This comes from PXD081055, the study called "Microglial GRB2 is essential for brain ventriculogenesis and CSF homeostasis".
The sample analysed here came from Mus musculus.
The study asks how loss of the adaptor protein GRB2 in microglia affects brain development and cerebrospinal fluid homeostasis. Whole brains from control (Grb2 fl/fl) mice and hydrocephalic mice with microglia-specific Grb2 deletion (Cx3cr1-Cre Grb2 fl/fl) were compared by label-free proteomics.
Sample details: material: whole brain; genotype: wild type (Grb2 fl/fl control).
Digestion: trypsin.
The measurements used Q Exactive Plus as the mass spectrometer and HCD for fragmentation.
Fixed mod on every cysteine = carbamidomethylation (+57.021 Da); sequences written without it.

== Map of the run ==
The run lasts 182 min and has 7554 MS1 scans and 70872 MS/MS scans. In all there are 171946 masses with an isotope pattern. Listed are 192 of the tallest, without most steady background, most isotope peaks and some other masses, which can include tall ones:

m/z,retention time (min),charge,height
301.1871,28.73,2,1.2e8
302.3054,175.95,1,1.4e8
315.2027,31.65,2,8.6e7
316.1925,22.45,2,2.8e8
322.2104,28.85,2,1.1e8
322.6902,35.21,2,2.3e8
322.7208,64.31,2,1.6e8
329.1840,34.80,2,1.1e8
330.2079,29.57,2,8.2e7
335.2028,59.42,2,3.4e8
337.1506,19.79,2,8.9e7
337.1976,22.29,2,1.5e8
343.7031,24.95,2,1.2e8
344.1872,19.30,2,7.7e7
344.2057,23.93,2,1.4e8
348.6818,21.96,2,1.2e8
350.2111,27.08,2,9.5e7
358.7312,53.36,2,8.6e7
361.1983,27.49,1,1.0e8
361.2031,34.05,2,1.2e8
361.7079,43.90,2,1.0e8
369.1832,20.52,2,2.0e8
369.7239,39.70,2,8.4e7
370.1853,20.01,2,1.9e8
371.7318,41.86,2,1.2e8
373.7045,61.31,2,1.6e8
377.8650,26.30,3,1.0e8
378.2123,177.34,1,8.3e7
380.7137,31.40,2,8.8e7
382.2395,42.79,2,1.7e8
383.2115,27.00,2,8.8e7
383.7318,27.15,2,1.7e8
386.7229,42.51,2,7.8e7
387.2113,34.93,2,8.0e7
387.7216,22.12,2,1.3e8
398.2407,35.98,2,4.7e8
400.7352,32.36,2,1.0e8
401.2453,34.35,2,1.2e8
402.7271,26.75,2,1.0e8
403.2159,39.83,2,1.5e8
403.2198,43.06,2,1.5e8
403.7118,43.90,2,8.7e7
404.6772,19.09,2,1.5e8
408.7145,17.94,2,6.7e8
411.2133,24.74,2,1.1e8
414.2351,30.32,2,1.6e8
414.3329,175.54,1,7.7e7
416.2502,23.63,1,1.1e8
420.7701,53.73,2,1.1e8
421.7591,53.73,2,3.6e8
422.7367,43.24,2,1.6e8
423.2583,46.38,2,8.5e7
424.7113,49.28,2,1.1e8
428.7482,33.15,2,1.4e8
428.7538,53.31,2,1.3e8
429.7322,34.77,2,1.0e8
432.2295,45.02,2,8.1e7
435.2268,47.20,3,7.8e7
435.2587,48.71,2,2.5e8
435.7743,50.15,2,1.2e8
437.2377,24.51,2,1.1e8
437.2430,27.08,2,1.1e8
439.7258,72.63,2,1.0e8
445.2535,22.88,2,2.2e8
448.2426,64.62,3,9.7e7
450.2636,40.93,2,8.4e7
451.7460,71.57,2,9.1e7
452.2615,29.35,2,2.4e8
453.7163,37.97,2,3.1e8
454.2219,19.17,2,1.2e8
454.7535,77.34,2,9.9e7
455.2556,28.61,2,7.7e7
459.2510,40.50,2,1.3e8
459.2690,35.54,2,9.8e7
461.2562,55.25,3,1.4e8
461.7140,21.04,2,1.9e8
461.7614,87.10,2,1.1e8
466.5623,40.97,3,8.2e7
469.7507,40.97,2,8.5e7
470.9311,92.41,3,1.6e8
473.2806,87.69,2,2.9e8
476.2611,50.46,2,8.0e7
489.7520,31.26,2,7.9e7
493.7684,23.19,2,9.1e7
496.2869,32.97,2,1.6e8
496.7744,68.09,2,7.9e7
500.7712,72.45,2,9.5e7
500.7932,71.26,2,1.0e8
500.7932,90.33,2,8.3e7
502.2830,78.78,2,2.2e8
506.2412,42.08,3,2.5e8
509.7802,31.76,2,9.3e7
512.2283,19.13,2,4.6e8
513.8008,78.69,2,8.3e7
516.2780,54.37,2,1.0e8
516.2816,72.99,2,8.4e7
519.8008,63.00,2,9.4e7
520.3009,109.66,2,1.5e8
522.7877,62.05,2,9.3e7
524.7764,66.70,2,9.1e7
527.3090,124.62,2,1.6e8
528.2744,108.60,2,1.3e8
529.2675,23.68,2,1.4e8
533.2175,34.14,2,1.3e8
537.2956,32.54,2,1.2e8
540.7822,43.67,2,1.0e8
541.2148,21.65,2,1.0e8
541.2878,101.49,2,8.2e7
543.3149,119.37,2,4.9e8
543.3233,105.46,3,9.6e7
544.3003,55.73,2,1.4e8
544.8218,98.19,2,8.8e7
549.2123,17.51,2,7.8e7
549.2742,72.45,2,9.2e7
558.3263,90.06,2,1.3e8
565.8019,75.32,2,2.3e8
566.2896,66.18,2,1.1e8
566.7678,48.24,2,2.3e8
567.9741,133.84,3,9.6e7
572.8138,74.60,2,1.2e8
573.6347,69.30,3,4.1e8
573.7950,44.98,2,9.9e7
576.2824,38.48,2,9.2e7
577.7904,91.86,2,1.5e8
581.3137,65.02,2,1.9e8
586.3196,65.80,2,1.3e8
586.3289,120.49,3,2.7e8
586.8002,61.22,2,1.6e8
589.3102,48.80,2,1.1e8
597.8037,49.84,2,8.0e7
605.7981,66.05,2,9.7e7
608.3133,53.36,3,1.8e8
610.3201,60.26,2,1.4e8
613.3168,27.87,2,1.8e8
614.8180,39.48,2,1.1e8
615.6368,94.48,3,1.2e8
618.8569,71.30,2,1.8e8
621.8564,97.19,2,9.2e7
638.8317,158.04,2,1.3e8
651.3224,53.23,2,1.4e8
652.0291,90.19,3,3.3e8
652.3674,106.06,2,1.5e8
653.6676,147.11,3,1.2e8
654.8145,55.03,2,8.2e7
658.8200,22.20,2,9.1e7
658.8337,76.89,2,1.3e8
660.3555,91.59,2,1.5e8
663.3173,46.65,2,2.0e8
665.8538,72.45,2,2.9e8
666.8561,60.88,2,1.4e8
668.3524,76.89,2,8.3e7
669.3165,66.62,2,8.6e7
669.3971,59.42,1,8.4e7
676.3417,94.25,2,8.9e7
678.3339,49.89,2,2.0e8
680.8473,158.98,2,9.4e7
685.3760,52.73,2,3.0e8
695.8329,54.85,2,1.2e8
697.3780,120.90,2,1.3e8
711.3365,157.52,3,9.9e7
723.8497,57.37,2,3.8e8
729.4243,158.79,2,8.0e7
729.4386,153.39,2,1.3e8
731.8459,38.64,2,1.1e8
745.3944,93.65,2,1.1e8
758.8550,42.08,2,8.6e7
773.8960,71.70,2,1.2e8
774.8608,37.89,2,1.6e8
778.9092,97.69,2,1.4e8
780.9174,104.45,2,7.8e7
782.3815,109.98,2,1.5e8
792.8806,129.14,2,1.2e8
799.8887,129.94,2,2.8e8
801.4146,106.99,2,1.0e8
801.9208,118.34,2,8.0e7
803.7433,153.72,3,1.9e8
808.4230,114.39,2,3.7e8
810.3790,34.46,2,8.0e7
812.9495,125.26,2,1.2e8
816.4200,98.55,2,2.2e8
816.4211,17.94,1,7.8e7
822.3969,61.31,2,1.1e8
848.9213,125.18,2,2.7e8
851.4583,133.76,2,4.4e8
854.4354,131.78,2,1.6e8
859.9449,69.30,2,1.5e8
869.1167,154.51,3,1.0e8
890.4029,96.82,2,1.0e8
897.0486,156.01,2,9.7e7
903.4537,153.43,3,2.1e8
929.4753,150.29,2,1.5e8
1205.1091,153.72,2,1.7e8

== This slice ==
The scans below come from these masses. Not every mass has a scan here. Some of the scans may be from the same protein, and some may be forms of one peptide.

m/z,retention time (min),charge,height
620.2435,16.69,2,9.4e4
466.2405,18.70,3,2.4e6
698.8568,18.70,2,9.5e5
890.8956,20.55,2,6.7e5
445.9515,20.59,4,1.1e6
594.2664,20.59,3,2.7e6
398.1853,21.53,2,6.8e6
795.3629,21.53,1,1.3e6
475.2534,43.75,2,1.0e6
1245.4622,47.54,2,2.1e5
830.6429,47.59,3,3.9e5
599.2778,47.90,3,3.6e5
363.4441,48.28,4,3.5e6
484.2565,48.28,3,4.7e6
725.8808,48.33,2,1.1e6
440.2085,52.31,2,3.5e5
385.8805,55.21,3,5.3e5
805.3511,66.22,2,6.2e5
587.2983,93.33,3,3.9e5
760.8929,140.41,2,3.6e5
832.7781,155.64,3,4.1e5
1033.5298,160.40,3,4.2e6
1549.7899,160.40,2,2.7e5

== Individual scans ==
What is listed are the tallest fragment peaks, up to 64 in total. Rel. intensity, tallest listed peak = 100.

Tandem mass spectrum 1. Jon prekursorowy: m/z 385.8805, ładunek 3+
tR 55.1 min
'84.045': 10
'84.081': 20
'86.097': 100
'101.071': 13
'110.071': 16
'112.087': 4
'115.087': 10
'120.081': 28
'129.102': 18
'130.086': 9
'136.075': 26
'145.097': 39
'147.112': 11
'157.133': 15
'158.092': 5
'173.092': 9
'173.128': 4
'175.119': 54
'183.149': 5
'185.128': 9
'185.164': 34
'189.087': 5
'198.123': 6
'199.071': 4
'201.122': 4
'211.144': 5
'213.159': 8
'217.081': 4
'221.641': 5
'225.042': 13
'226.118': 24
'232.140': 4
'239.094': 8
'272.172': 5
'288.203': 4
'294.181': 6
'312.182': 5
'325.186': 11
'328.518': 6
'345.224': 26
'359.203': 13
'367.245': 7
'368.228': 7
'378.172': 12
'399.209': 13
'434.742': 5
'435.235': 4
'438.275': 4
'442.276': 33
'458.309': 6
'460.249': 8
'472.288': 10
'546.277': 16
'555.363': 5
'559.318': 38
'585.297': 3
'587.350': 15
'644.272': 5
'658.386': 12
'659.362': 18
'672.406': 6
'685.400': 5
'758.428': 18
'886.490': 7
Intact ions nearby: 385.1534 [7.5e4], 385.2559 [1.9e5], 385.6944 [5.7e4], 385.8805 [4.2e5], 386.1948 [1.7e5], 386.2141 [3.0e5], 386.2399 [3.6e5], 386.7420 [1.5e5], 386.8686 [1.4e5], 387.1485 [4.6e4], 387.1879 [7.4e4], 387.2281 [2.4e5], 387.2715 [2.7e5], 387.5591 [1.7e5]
Fragment assignments: 86.097 is imm(L/I), 175.119 is y1, 145.097 is a2, 120.081 is imm(F), 659.362 is y5, 758.428 is y6, 110.071 is imm(H), 546.277 is y4, 399.209 is y3, 101.071 is imm(Q), 325.186 is internal-PQV, 84.045 is imm(Q-NH3), 173.092 is b2, 886.490 is y7, 328.518 is y8(3+), 434.742 is y7-H2O(2+), 158.092 is y1-NH3, 112.087 is imm(R-NH3), 435.235 is y7-NH3(2+)
Top candidate: TAPQVLFSHR, 99%

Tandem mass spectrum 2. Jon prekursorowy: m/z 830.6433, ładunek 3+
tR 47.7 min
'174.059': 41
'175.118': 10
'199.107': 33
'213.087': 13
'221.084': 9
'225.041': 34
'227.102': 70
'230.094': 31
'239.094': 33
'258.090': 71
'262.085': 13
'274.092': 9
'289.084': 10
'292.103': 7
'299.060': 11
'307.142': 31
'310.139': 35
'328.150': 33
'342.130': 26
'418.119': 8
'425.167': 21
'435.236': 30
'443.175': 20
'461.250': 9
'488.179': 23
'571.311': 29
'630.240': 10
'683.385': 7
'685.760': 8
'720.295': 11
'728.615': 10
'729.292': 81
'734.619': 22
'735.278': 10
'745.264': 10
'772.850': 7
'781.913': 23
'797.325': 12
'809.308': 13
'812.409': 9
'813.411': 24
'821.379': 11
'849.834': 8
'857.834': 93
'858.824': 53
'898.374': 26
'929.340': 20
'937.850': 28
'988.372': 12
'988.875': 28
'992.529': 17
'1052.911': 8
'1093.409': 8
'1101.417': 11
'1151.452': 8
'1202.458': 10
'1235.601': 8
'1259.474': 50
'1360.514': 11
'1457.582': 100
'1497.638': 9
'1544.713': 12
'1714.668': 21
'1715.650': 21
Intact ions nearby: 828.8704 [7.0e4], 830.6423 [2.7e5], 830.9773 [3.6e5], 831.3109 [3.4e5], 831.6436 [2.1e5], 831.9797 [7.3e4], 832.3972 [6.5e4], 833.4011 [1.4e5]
Fragment assignments: 1457.582 is y13, 857.834 is y15(2+), 729.292 is y13(2+), 258.090 is internal-CP, 227.102 is internal-PE, 1259.474 is y11, 174.059 is b1, 310.139 is internal-PET-H2O, 328.150 is internal-PET, 199.107 is internal-PT, 307.142 is y2, 230.094 is internal-CP-CO, 435.236 is y3, 937.850 is y16(2+), 898.374 is y7, 342.130 is internal-DPE, 488.179 is internal-PETC, 734.619 is y19(3+), 1714.668 is y15, 929.340 is y16-NH3(2+), 443.175 is internal-DPET, 213.087 is internal-DP, 262.085 is internal-TC, 809.308 is y14(2+), 797.325 is y6, 988.372 is y17(2+), 720.295 is y13-H2O(2+), 1101.417 is y19(2+), 1360.514 is y12, 745.264 is internal-PETCPC, 289.084 is b2, 1202.458 is y10, 630.240 is y11(2+), 418.119 is internal-CPC
Top candidate: [Acetyl]-MDPETCPCPTGGSCTCSDKCK, 99%

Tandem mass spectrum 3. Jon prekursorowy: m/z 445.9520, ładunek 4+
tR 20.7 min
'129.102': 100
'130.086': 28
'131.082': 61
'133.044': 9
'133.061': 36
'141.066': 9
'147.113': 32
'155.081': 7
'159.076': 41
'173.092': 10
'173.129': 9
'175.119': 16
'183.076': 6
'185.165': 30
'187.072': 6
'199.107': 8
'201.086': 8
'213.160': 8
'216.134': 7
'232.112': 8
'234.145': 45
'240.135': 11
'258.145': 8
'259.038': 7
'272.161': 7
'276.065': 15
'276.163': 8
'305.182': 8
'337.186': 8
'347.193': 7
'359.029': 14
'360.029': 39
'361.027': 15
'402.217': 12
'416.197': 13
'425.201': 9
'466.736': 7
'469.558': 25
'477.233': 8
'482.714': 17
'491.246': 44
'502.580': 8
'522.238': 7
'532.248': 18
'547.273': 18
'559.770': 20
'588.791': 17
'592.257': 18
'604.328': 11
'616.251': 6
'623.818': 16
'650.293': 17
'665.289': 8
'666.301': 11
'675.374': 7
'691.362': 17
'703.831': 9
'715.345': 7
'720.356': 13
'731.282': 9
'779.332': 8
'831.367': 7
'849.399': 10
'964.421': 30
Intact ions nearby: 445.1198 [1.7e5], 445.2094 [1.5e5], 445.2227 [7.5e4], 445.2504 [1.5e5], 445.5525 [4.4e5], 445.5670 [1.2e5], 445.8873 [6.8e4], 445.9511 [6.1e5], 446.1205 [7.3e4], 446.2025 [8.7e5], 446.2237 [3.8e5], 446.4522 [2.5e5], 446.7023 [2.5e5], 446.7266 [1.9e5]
Fragment assignments: 129.102 is y1-H2O, 147.113 is y1, 130.086 is y1-NH3, 469.558 is y13(3+), 559.770 is y11(2+), 547.273 is y5, 623.818 is y12(2+), 276.065 is b2, 402.217 is y8(2+), 703.831 is y13(2+), 133.044 is imm(C(cam)), 258.145 is y2-H2O, 502.580 is y14(3+), 466.736 is y9(2+), 347.193 is y3, 675.374 is y6
Top candidate: DCVCKGEEGAKAEAEK, 99%
Apparently also in the isolation window: EASLGEASK, 2+, precursor 446.22. Ions: 201.086 is b2, 234.145 is y2, 305.182 is y3, 491.246 is y5, 604.328 is y6, 691.362 is y7

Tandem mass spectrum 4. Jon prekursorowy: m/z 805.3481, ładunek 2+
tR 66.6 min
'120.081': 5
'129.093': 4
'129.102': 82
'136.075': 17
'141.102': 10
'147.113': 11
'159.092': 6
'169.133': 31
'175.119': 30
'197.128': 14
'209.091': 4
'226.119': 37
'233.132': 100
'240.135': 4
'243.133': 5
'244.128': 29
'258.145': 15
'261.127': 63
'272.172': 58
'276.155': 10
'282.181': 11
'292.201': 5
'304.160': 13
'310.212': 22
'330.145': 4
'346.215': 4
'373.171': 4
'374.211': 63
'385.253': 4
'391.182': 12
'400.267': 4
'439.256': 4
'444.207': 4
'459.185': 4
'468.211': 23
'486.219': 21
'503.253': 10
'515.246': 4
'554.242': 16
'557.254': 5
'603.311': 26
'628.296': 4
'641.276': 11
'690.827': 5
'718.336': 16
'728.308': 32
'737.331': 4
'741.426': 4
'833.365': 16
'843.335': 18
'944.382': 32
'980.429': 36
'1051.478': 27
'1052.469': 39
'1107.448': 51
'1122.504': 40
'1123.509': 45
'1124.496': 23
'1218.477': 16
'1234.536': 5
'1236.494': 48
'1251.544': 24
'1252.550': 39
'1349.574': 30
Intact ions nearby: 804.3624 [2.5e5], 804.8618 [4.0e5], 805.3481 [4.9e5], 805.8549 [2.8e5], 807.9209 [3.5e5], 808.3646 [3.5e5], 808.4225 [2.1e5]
Fragment assignments: 233.132 is a2, 129.102 is y1-H2O, 374.211 is b3, 261.127 is b2, 1107.448 is y9, 1236.494 is y10, 944.382 is y8, 728.308 is y6, 1349.574 is y11, 310.212 is b3-CH4SO, 843.335 is y7, 136.075 is imm(Y), 1218.477 is y10-H2O, 554.242 is y4, 258.145 is y2-H2O, 197.128 is b2-CH4SO, 391.182 is y3, 147.113 is y1, 641.276 is y5, 276.155 is y2, 503.253 is b4, 243.133 is internal-LE, 373.171 is y3-H2O, 346.215 is a3, 439.256 is b4-CH4SO
Top candidate: M[Oxidation]LLEYTDSSYDEK, 99%

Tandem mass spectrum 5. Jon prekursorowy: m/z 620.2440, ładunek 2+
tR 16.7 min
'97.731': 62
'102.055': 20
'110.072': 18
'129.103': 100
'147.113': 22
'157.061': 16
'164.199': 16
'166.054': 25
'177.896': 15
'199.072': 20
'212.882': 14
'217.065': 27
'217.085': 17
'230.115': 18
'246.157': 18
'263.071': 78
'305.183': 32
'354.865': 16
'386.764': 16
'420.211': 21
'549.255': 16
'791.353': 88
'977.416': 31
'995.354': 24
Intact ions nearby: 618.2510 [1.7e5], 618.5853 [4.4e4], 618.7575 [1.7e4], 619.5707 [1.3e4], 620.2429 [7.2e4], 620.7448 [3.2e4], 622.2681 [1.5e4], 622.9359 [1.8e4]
Fragment assignments: 129.103 is y1-H2O, 791.353 is y8, 263.071 is b2, 305.183 is y3, 977.416 is y10, 147.113 is y1, 420.211 is y4, 102.055 is imm(E), 199.072 is b2-CH4SO, 549.255 is y5
Top candidate: M[Oxidation]DGEGNAEDGTK, 99%

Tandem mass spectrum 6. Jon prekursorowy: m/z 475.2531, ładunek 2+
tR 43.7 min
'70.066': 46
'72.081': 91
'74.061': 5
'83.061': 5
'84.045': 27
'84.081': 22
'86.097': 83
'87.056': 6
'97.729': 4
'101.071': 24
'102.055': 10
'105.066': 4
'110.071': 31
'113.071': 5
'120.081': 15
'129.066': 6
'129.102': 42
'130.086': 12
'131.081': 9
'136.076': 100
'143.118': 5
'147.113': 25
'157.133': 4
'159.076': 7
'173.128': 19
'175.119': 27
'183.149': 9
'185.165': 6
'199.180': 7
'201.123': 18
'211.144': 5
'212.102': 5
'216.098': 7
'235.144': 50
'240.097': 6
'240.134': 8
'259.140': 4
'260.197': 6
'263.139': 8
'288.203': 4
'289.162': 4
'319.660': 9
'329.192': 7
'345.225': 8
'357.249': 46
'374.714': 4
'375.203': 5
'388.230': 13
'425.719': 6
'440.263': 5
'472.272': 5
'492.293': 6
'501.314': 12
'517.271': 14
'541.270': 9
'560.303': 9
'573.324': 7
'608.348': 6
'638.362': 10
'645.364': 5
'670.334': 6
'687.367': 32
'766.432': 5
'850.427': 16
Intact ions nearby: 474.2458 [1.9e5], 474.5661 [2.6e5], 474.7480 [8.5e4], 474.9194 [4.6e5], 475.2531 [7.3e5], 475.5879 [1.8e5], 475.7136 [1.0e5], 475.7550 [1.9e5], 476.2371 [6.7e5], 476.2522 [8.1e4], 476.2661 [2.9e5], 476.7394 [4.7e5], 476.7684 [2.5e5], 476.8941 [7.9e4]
Fragment assignments: 136.076 is imm(Y), 72.081 is imm(V), 86.097 is imm(L/I), 235.144 is a2, 357.249 is y3, 70.066 is imm(P), 129.102 is y1-H2O, 687.367 is y6, 147.113 is y1, 84.081 is imm(K-NH3), 850.427 is y7, 130.086 is y1-NH3, 183.149 is internal-PL-CO, 263.139 is b2, 573.324 is y5, 216.098 is internal-NT, 87.056 is imm(N), 260.197 is y2, 670.334 is y6-NH3, 425.719 is y7(2+), 211.144 is internal-PL, 74.061 is imm(T), 472.272 is y4
Top candidate: VYNTDPLK, 99%

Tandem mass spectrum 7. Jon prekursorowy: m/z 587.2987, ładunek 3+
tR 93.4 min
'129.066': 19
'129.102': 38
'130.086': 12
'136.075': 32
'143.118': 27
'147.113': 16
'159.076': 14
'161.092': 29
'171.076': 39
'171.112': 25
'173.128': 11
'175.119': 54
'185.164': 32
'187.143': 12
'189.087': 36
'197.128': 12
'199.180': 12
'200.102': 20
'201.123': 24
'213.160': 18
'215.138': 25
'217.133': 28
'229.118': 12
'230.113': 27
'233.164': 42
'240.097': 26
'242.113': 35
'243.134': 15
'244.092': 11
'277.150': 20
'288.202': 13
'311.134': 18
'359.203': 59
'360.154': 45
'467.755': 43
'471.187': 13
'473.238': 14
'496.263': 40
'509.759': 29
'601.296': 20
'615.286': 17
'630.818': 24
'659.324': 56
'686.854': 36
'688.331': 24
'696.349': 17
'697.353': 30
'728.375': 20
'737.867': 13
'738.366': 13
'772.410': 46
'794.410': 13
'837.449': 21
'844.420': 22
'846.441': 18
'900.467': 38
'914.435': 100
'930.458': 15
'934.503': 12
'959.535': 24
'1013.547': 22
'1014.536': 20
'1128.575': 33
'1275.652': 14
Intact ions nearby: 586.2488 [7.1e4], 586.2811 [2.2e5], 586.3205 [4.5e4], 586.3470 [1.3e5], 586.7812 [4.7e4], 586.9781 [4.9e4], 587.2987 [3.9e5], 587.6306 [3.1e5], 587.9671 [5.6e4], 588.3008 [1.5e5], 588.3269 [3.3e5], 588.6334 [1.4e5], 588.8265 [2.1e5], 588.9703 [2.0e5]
Fragment assignments: 359.203 is y3, 659.324 is y5, 175.119 is y1, 772.410 is y6, 360.154 is internal-PFD, 496.263 is y4, 171.076 is b2-H2O, 900.467 is y7, 686.854 is y11(2+), 189.087 is b2, 242.113 is b3-H2O, 1128.575 is y9, 136.075 is imm(Y), 161.092 is a2, 1013.547 is y8, 601.296 is internal-PFDLQ, 1275.652 is y10, 473.238 is internal-PFDL
Top candidate: TSAQPFDLQIYHPSR, 99%

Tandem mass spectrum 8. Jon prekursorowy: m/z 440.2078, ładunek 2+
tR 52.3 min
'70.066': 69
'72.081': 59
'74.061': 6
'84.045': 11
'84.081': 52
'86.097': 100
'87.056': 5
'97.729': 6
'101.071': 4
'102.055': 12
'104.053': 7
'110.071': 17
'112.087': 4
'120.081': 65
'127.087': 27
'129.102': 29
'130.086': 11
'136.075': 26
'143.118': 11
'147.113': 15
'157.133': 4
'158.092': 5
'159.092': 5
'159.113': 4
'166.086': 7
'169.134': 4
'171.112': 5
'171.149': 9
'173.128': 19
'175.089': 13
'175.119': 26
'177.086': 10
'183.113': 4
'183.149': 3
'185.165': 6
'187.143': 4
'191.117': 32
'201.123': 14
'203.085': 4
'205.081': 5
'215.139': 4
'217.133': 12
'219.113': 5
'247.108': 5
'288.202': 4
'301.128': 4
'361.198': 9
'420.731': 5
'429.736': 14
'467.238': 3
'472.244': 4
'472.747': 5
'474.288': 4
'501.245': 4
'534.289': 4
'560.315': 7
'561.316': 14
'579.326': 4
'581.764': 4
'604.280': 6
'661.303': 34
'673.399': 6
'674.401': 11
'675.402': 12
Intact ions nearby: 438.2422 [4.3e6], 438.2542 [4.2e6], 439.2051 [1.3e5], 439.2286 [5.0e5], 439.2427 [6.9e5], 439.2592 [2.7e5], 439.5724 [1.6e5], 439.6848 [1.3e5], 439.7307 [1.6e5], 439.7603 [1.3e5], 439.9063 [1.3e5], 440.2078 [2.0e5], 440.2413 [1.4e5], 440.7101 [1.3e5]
Fragment assignments: 120.081 is imm(F), 661.303 is y5, 191.117 is a2, 175.119 is y1, 102.055 is imm(E), 84.045 is imm(E-H2O), 361.198 is y2, 604.280 is y4, 87.056 is imm(N), 158.092 is y1-NH3, 159.092 is imm(W), 219.113 is b2, 112.087 is imm(R-NH3)
Top candidate: AFGNEWR, 95%

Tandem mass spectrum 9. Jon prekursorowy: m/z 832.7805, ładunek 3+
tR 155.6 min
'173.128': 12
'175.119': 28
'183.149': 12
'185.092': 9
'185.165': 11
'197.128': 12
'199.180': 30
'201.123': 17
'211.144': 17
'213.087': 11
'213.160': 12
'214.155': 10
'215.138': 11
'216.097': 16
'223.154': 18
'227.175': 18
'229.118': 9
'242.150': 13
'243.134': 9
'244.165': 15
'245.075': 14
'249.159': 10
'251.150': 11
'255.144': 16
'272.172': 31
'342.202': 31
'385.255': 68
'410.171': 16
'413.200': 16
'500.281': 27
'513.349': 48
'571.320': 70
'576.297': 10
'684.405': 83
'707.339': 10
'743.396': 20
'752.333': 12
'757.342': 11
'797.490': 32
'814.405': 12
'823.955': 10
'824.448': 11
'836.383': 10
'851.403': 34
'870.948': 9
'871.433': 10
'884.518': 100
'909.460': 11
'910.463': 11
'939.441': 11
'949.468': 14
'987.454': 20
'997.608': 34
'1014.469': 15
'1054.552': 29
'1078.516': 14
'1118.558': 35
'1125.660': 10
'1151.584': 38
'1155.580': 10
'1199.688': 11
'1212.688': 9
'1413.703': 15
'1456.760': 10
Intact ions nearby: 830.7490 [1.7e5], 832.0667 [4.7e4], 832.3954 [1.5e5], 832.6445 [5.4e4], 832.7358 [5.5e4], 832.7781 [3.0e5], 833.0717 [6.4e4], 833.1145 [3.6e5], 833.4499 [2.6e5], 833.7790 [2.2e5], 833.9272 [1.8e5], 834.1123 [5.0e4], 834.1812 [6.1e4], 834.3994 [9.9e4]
Fragment assignments: 884.518 is y8, 684.405 is y6, 571.320 is y5, 385.255 is y3, 997.608 is y9, 797.490 is y7, 272.172 is y2, 342.202 is b3, 199.180 is a2, 175.119 is y1, 500.281 is y4, 743.396 is b7, 227.175 is b2, 201.123 is internal-LS, 211.144 is internal-LP, 216.097 is internal-SQ, 413.200 is internal-PSID, 255.144 is y2-NH3, 245.075 is internal-DE, 242.150 is internal-QL, 173.128 is internal-LS-CO, 183.149 is internal-LP-CO, 910.463 is b9-H2O isotope, 909.460 is b9-H2O, 214.155 is internal-QL-CO, 1456.760 is y13, 1155.580 is b11, 1125.660 is y10, 229.118 is internal-LD, 1212.688 is y11, 185.092 is internal-PS
Top candidate: LLDLSSNPSIDESQLSLIADLPR, 99%

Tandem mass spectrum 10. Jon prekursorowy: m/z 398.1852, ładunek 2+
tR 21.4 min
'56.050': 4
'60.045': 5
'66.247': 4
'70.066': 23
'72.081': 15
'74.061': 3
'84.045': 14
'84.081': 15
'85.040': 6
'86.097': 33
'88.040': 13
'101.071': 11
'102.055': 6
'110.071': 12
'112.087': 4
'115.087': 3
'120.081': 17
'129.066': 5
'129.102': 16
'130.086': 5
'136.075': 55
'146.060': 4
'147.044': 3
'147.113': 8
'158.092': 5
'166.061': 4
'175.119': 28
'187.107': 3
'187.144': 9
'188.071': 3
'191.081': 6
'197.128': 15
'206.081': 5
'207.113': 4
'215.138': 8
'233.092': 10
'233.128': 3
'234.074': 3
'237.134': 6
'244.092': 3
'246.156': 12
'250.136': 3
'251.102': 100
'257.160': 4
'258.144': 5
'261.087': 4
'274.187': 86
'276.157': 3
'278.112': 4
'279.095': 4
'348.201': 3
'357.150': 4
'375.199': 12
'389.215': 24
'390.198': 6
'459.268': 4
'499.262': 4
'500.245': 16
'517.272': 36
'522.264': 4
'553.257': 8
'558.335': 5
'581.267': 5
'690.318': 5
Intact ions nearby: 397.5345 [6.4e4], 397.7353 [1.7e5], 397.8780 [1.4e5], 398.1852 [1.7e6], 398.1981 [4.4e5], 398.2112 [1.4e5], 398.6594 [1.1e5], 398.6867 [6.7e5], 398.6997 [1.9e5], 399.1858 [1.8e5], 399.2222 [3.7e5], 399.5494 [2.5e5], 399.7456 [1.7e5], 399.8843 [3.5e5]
Fragment assignments: 175.119 is y1, 120.081 is imm(F), 84.045 is imm(E-H2O), 246.156 is y2, 375.199 is y3, 102.055 is a1, 60.045 is imm(S), 158.092 is y1-NH3, 522.264 is y4, 112.087 is imm(R-NH3)
Top candidate: EGSFEAR, 90%

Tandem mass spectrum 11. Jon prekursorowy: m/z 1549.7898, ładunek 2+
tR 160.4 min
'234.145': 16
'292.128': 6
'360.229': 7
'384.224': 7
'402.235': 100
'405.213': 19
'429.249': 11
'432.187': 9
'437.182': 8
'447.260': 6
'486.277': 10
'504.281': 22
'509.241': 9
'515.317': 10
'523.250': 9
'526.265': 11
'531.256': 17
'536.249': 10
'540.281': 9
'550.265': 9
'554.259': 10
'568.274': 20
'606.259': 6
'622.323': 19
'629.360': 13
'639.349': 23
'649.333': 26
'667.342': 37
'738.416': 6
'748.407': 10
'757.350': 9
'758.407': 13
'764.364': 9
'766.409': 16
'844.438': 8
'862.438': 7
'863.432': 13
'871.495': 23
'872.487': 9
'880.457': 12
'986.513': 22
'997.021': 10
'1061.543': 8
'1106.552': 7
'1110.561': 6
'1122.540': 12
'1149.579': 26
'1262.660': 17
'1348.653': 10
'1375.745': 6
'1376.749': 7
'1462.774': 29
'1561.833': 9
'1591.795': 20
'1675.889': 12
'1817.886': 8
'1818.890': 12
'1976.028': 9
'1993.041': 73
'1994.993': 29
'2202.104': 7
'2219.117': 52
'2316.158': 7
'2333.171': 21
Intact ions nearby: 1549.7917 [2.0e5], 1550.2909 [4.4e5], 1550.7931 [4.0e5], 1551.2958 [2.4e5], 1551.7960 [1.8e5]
Fragment assignments: 402.235 is y4, 1993.041 is y18, 2219.117 is y20, 667.342 is b6, 1462.774 is y13, 1149.579 is y10, 649.333 is b6-H2O, 639.349 is a6, 871.495 is y8, 986.513 is y9, 2333.171 is y21, 405.213 is internal-GSFL, 531.256 is internal-PGYNV, 1262.660 is y11, 234.145 is y2, 766.409 is b7, 758.407 is y7, 629.360 is y6, 863.432 is b8-NH3, 880.457 is b8, 1818.890 is b17-H2O, 1675.889 is y15, 526.265 is a5, 997.021 is y18(2+), 515.317 is y5, 536.249 is b5-H2O, 748.407 is b7-H2O, 554.259 is b5, 432.187 is internal-PGYN, 1561.833 is y14, 1061.543 is y19(2+), 384.224 is y4-H2O, 2316.158 is y21-NH3, 1376.749 is y12 isotope, 1106.552 is b10, 862.438 is b8-H2O, 360.229 is internal-FLV, 2202.104 is y20-NH3, 447.260 is internal-SFLV, 1375.745 is y12, 292.128 is internal-GSF, 738.416 is a7
Top candidate: VYGSFLVNPEPGYNVSLLYDLENLPASK, 99%

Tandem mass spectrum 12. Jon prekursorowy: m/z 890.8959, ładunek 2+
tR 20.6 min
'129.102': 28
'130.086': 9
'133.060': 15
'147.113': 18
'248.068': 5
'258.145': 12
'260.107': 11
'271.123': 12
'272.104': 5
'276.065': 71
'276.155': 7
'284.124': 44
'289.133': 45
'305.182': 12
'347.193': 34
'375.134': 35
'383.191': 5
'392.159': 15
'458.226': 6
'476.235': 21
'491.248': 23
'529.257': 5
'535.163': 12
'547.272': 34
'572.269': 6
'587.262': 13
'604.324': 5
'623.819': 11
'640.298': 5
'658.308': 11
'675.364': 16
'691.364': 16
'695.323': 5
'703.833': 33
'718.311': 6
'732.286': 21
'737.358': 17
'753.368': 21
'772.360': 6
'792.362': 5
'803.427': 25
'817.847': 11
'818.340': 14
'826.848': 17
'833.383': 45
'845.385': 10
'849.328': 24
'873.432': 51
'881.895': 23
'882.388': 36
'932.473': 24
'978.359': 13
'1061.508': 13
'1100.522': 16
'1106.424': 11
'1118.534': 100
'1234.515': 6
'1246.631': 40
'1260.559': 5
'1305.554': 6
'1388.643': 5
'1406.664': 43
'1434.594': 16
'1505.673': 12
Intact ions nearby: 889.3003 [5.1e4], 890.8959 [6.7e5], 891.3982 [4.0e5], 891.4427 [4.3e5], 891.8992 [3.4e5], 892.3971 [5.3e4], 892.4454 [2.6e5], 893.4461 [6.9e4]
Same neutral mass as scan 3, at another charge and at about the same time. Shared peaks include that scan's b2, y1, y3, y5, y6, y12(2+) and y13(2+).
Fragment assignments: 1118.534 is y11, 276.065 is b2, 289.133 is internal-CK, 833.383 is y15(2+), 1406.664 is y13, 1246.631 is y12, 882.388 is parent-NH3(2+), 375.134 is b3, 347.193 is y3, 547.272 is y5, 703.833 is y13(2+), 129.102 is y1-H2O, 803.427 is y8, 932.473 is y9, 849.328 is b7, 881.895 is parent-H2O(2+), 753.368 is y14(2+), 476.235 is y4, 147.113 is y1, 675.364 is y6, 1434.594 is b13, 1100.522 is y11-H2O, 1061.508 is y10, 978.359 is b8, 535.163 is b4, 258.145 is y2-H2O, 1106.424 is b10, 623.819 is y12(2+), 817.847 is b15(2+), 260.107 is internal-CV, 130.086 is y1-NH3, 276.155 is y2, 1305.554 is b12, 458.226 is y4-H2O, 1234.515 is b11, 529.257 is y5-H2O, 248.068 is a2, 1388.643 is y13-H2O, 695.323 is y13-NH3(2+)
Top candidate: DCVCKGEEGAKAEAEK, 99%

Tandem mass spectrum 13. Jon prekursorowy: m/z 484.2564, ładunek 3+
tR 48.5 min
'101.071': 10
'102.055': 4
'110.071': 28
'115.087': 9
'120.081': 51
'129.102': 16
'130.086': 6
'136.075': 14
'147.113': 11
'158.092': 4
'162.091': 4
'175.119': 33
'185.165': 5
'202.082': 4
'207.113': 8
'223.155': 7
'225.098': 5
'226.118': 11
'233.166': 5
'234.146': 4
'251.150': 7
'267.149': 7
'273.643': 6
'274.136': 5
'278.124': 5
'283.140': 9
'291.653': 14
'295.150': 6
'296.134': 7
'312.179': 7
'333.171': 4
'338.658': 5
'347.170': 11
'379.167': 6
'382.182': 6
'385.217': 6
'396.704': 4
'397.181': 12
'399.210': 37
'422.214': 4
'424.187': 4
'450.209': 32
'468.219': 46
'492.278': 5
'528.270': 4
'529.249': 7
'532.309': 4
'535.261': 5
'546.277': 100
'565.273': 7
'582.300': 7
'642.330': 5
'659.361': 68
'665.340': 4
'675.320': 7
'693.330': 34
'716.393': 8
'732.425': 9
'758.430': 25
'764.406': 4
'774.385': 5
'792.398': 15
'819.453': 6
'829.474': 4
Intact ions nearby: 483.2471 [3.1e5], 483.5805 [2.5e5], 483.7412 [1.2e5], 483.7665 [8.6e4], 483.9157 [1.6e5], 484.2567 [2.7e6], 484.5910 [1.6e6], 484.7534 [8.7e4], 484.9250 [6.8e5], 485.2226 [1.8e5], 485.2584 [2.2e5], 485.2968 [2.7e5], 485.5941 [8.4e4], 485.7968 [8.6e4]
Compared with scan 1, the neutral mass is about 295.13 Da heavier. Shared peaks include scan 1's y1, y3, y4, y5 and y6. Moved by the same mass: scan 1's b2 to 468.219 (b5 here).
Fragment assignments: 546.277 is y4, 659.361 is y5, 120.081 is imm(F), 468.219 is b5, 399.210 is y3, 693.330 is b7, 175.119 is y1, 450.209 is b5-H2O, 110.071 is imm(H), 758.430 is y6, 792.398 is b8, 397.181 is b4, 347.170 is b7(2+), 226.118 is internal-PQ, 101.071 is imm(Q), 283.140 is b6(2+), 312.179 is y2, 529.249 is y4-NH3, 675.320 is b7-H2O, 565.273 is b6, 296.134 is b3, 295.150 is y2-NH3, 273.643 is y4(2+), 382.182 is y3-NH3, 225.098 is internal-SH, 774.385 is b8-H2O, 492.278 is y8(2+), 642.330 is y5-NH3, 274.136 is b6-H2O(2+), 338.658 is b7-NH3(2+), 278.124 is b3-H2O, 764.406 is a8, 396.704 is b8(2+), 665.340 is a7, 158.092 is y1-NH3, 528.270 is y4-H2O
Top candidate: ASHTAPQVLFSHR, 99%

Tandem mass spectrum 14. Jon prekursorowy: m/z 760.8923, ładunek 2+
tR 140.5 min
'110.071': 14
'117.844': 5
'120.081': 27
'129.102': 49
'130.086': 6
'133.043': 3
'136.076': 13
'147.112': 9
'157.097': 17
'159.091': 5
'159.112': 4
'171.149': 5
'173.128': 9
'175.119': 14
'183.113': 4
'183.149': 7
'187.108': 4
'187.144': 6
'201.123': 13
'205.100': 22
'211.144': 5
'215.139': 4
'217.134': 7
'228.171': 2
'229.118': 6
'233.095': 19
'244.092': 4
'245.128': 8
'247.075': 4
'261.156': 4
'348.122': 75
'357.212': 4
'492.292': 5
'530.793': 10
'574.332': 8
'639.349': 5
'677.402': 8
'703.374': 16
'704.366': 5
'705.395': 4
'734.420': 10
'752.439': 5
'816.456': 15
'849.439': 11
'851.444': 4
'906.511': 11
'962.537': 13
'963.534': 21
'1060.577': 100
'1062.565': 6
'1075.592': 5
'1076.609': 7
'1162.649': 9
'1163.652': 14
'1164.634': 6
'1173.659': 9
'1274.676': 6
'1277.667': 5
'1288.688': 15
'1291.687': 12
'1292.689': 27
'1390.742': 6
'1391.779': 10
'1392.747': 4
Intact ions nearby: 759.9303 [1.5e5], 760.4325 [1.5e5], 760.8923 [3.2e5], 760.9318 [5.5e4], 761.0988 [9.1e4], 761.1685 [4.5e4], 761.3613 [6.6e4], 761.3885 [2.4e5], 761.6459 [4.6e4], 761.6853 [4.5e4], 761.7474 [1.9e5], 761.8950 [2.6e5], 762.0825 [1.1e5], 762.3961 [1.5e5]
Fragment assignments: 1060.577 is y9, 348.122 is b3, 120.081 is imm(F), 205.100 is a2, 963.534 is y8, 233.095 is b2, 703.374 is y6, 816.456 is y7, 1288.688 is y11, 175.119 is y1, 201.123 is internal-DL-CO, 530.793 is y9(2+), 1173.659 is y10, 574.332 is y5, 245.128 is internal-PF, 183.149 is internal-LP-CO, 217.134 is internal-PF-CO, 229.118 is internal-DL, 211.144 is internal-LP, 247.075 is internal-MD
Top candidate: TMDLPFLETNALR, 99%
Apparently also in the isolation window: KVESLLDELAFVR, 2+, precursor 759.93. Ions: 228.171 is b2, 357.212 is b3, 492.292 is y4, 734.420 is y6, 1162.649 is y10, 1291.687 is y11

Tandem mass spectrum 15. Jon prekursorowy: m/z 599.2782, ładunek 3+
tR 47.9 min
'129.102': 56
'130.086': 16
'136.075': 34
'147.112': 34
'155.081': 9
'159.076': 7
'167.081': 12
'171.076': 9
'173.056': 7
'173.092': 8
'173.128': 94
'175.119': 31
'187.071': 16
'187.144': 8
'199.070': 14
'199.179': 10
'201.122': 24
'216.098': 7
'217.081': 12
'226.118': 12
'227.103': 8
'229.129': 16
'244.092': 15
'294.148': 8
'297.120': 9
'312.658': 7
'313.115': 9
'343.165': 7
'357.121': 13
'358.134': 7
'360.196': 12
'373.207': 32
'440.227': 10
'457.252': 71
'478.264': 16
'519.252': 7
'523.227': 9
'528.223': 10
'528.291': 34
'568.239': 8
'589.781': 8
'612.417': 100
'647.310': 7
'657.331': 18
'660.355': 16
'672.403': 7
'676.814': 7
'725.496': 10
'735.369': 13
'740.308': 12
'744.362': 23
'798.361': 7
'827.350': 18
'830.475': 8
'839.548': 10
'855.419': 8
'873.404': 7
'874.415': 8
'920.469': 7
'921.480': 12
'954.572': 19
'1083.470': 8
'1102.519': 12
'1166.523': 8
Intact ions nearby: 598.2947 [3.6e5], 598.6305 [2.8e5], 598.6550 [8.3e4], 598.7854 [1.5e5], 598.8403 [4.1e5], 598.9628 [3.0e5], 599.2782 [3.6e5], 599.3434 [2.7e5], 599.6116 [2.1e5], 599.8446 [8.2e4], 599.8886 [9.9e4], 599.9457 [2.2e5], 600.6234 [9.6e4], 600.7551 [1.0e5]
Fragment assignments: 173.128 is a2, 129.102 is y1-H2O, 136.075 is imm(Y), 147.112 is y1, 201.122 is b2, 130.086 is y1-NH3, 244.092 is internal-DGA, 1102.519 is y9-CH4SO, 1166.523 is y9, 294.148 is y2, 676.814 is y11(2+), 798.361 is y14(2+), 216.098 is internal-GAS
Top candidate: SLDGASVSENHEIYM[Oxidation]K, 90%
Apparently also in the isolation window: KVEYTLGEESEAPGQR, 3+, precursor 598.29. Ions: 175.119 is y1, 457.252 is y4, 528.291 is y5, 657.331 is y6, 744.362 is y7, 873.404 is y8, 920.469 is b8

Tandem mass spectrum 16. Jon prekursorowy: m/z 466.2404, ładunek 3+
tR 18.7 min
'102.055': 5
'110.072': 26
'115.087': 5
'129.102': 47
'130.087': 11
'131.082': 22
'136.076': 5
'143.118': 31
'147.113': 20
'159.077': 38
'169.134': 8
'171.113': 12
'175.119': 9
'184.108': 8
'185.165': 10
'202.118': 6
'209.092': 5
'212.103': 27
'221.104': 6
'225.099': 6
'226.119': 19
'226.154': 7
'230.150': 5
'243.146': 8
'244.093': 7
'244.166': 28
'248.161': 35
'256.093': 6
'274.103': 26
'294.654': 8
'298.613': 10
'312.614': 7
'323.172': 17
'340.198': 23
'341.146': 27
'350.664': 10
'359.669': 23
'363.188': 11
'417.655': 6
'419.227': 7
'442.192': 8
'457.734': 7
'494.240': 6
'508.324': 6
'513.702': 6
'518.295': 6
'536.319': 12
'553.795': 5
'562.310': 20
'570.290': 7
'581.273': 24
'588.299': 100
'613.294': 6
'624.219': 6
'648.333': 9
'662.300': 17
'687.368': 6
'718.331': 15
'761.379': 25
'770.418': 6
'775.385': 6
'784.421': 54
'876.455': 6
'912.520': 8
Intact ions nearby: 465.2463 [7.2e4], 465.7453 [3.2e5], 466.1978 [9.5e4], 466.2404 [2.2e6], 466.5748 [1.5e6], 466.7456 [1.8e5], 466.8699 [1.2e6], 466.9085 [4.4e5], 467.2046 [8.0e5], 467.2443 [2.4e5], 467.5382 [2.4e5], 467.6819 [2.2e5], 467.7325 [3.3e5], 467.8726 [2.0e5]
Fragment assignments: 588.299 is y5, 784.421 is y7, 129.102 is y1-H2O, 159.077 is b2, 248.161 is y2, 341.146 is internal-PQD, 212.103 is internal-PN, 274.103 is b3, 340.198 is internal-PNK, 131.082 is a2, 147.113 is y1, 562.310 is y10(2+), 226.119 is internal-PQ, 536.319 is internal-PNKPV, 363.188 is y3, 130.087 is y1-NH3, 648.333 is y12(2+), 243.146 is internal-NK, 912.520 is y8, 442.192 is internal-PQDT, 184.108 is internal-PN-CO, 294.654 is y5(2+), 226.154 is internal-KP, 570.290 is y5-H2O, 244.093 is internal-QD, 256.093 is b3-H2O, 613.294 is b6, 687.368 is y6, 553.795 is y10-NH3(2+), 230.150 is y2-H2O
Top candidate: TGDPNKPVPQDTK, 99%

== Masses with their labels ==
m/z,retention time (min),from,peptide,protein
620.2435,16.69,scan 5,M[Oxidation]DGEGNAEDGTK,Scn2b
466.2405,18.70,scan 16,TGDPNKPVPQDTK,Nlgn3
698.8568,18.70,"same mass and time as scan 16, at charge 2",TGDPNKPVPQDTK,Nlgn3
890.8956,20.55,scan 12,DCVCKGEEGAKAEAEK,Mt3
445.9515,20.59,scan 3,DCVCKGEEGAKAEAEK,Mt3
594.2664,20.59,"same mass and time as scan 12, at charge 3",DCVCKGEEGAKAEAEK,Mt3
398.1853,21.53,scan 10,EGSFEAR,Plcg1
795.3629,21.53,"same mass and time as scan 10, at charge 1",EGSFEAR,Plcg1
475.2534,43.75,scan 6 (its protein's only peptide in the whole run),VYNTDPLK,Wdr45b (rests on one peptide)
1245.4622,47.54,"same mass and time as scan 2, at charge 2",[Acetyl]-MDPETCPCPTGGSCTCSDKCK,Mt3
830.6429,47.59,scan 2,[Acetyl]-MDPETCPCPTGGSCTCSDKCK,Mt3
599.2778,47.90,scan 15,SLDGASVSENHEIYM[Oxidation]K,Epb41l3
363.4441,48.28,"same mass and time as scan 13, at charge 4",ASHTAPQVLFSHR,Arpc2
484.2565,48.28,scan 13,ASHTAPQVLFSHR,Arpc2
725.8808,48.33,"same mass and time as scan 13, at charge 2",ASHTAPQVLFSHR,Arpc2
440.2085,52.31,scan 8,AFGNEWR,Tbce
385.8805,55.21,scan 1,TAPQVLFSHR,Arpc2
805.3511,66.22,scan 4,M[Oxidation]LLEYTDSSYDEK,Gstm1
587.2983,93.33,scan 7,TSAQPFDLQIYHPSR,Lrp1b
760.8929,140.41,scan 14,TMDLPFLETNALR,Plcg1
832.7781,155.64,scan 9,LLDLSSNPSIDESQLSLIADLPR,Tbce
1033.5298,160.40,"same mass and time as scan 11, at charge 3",VYGSFLVNPEPGYNVSLLYDLENLPASK,Arpc2
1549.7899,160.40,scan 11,VYGSFLVNPEPGYNVSLLYDLENLPASK,Arpc2

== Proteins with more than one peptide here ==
- Scans 1, 11 and 13: 3 peptides of Actin-related protein 2/3 complex subunit 2 (Arpc2, Q9CVB6). These scans cover residues 79-106 and 191-203 of its 300 residues.
- Scans 2, 3 and 12: 2 peptides of Metallothionein-3 (Mt3, P28184). These scans cover residues 1-21 and 48-63 of its 68 residues.
- Scans 8 and 9: 2 peptides of Tubulin-specific chaperone E (Tbce, Q8CIV8). These scans cover residues 257-279 and 385-391 of its 524 residues.
- Scans 10 and 14: 2 peptides of 1-phosphatidylinositol 4,5-bisphosphate phosphodiesterase gamma-1 (Plcg1, Q62077). These scans cover residues 227-239 and 1246-1252 of its 1302 residues.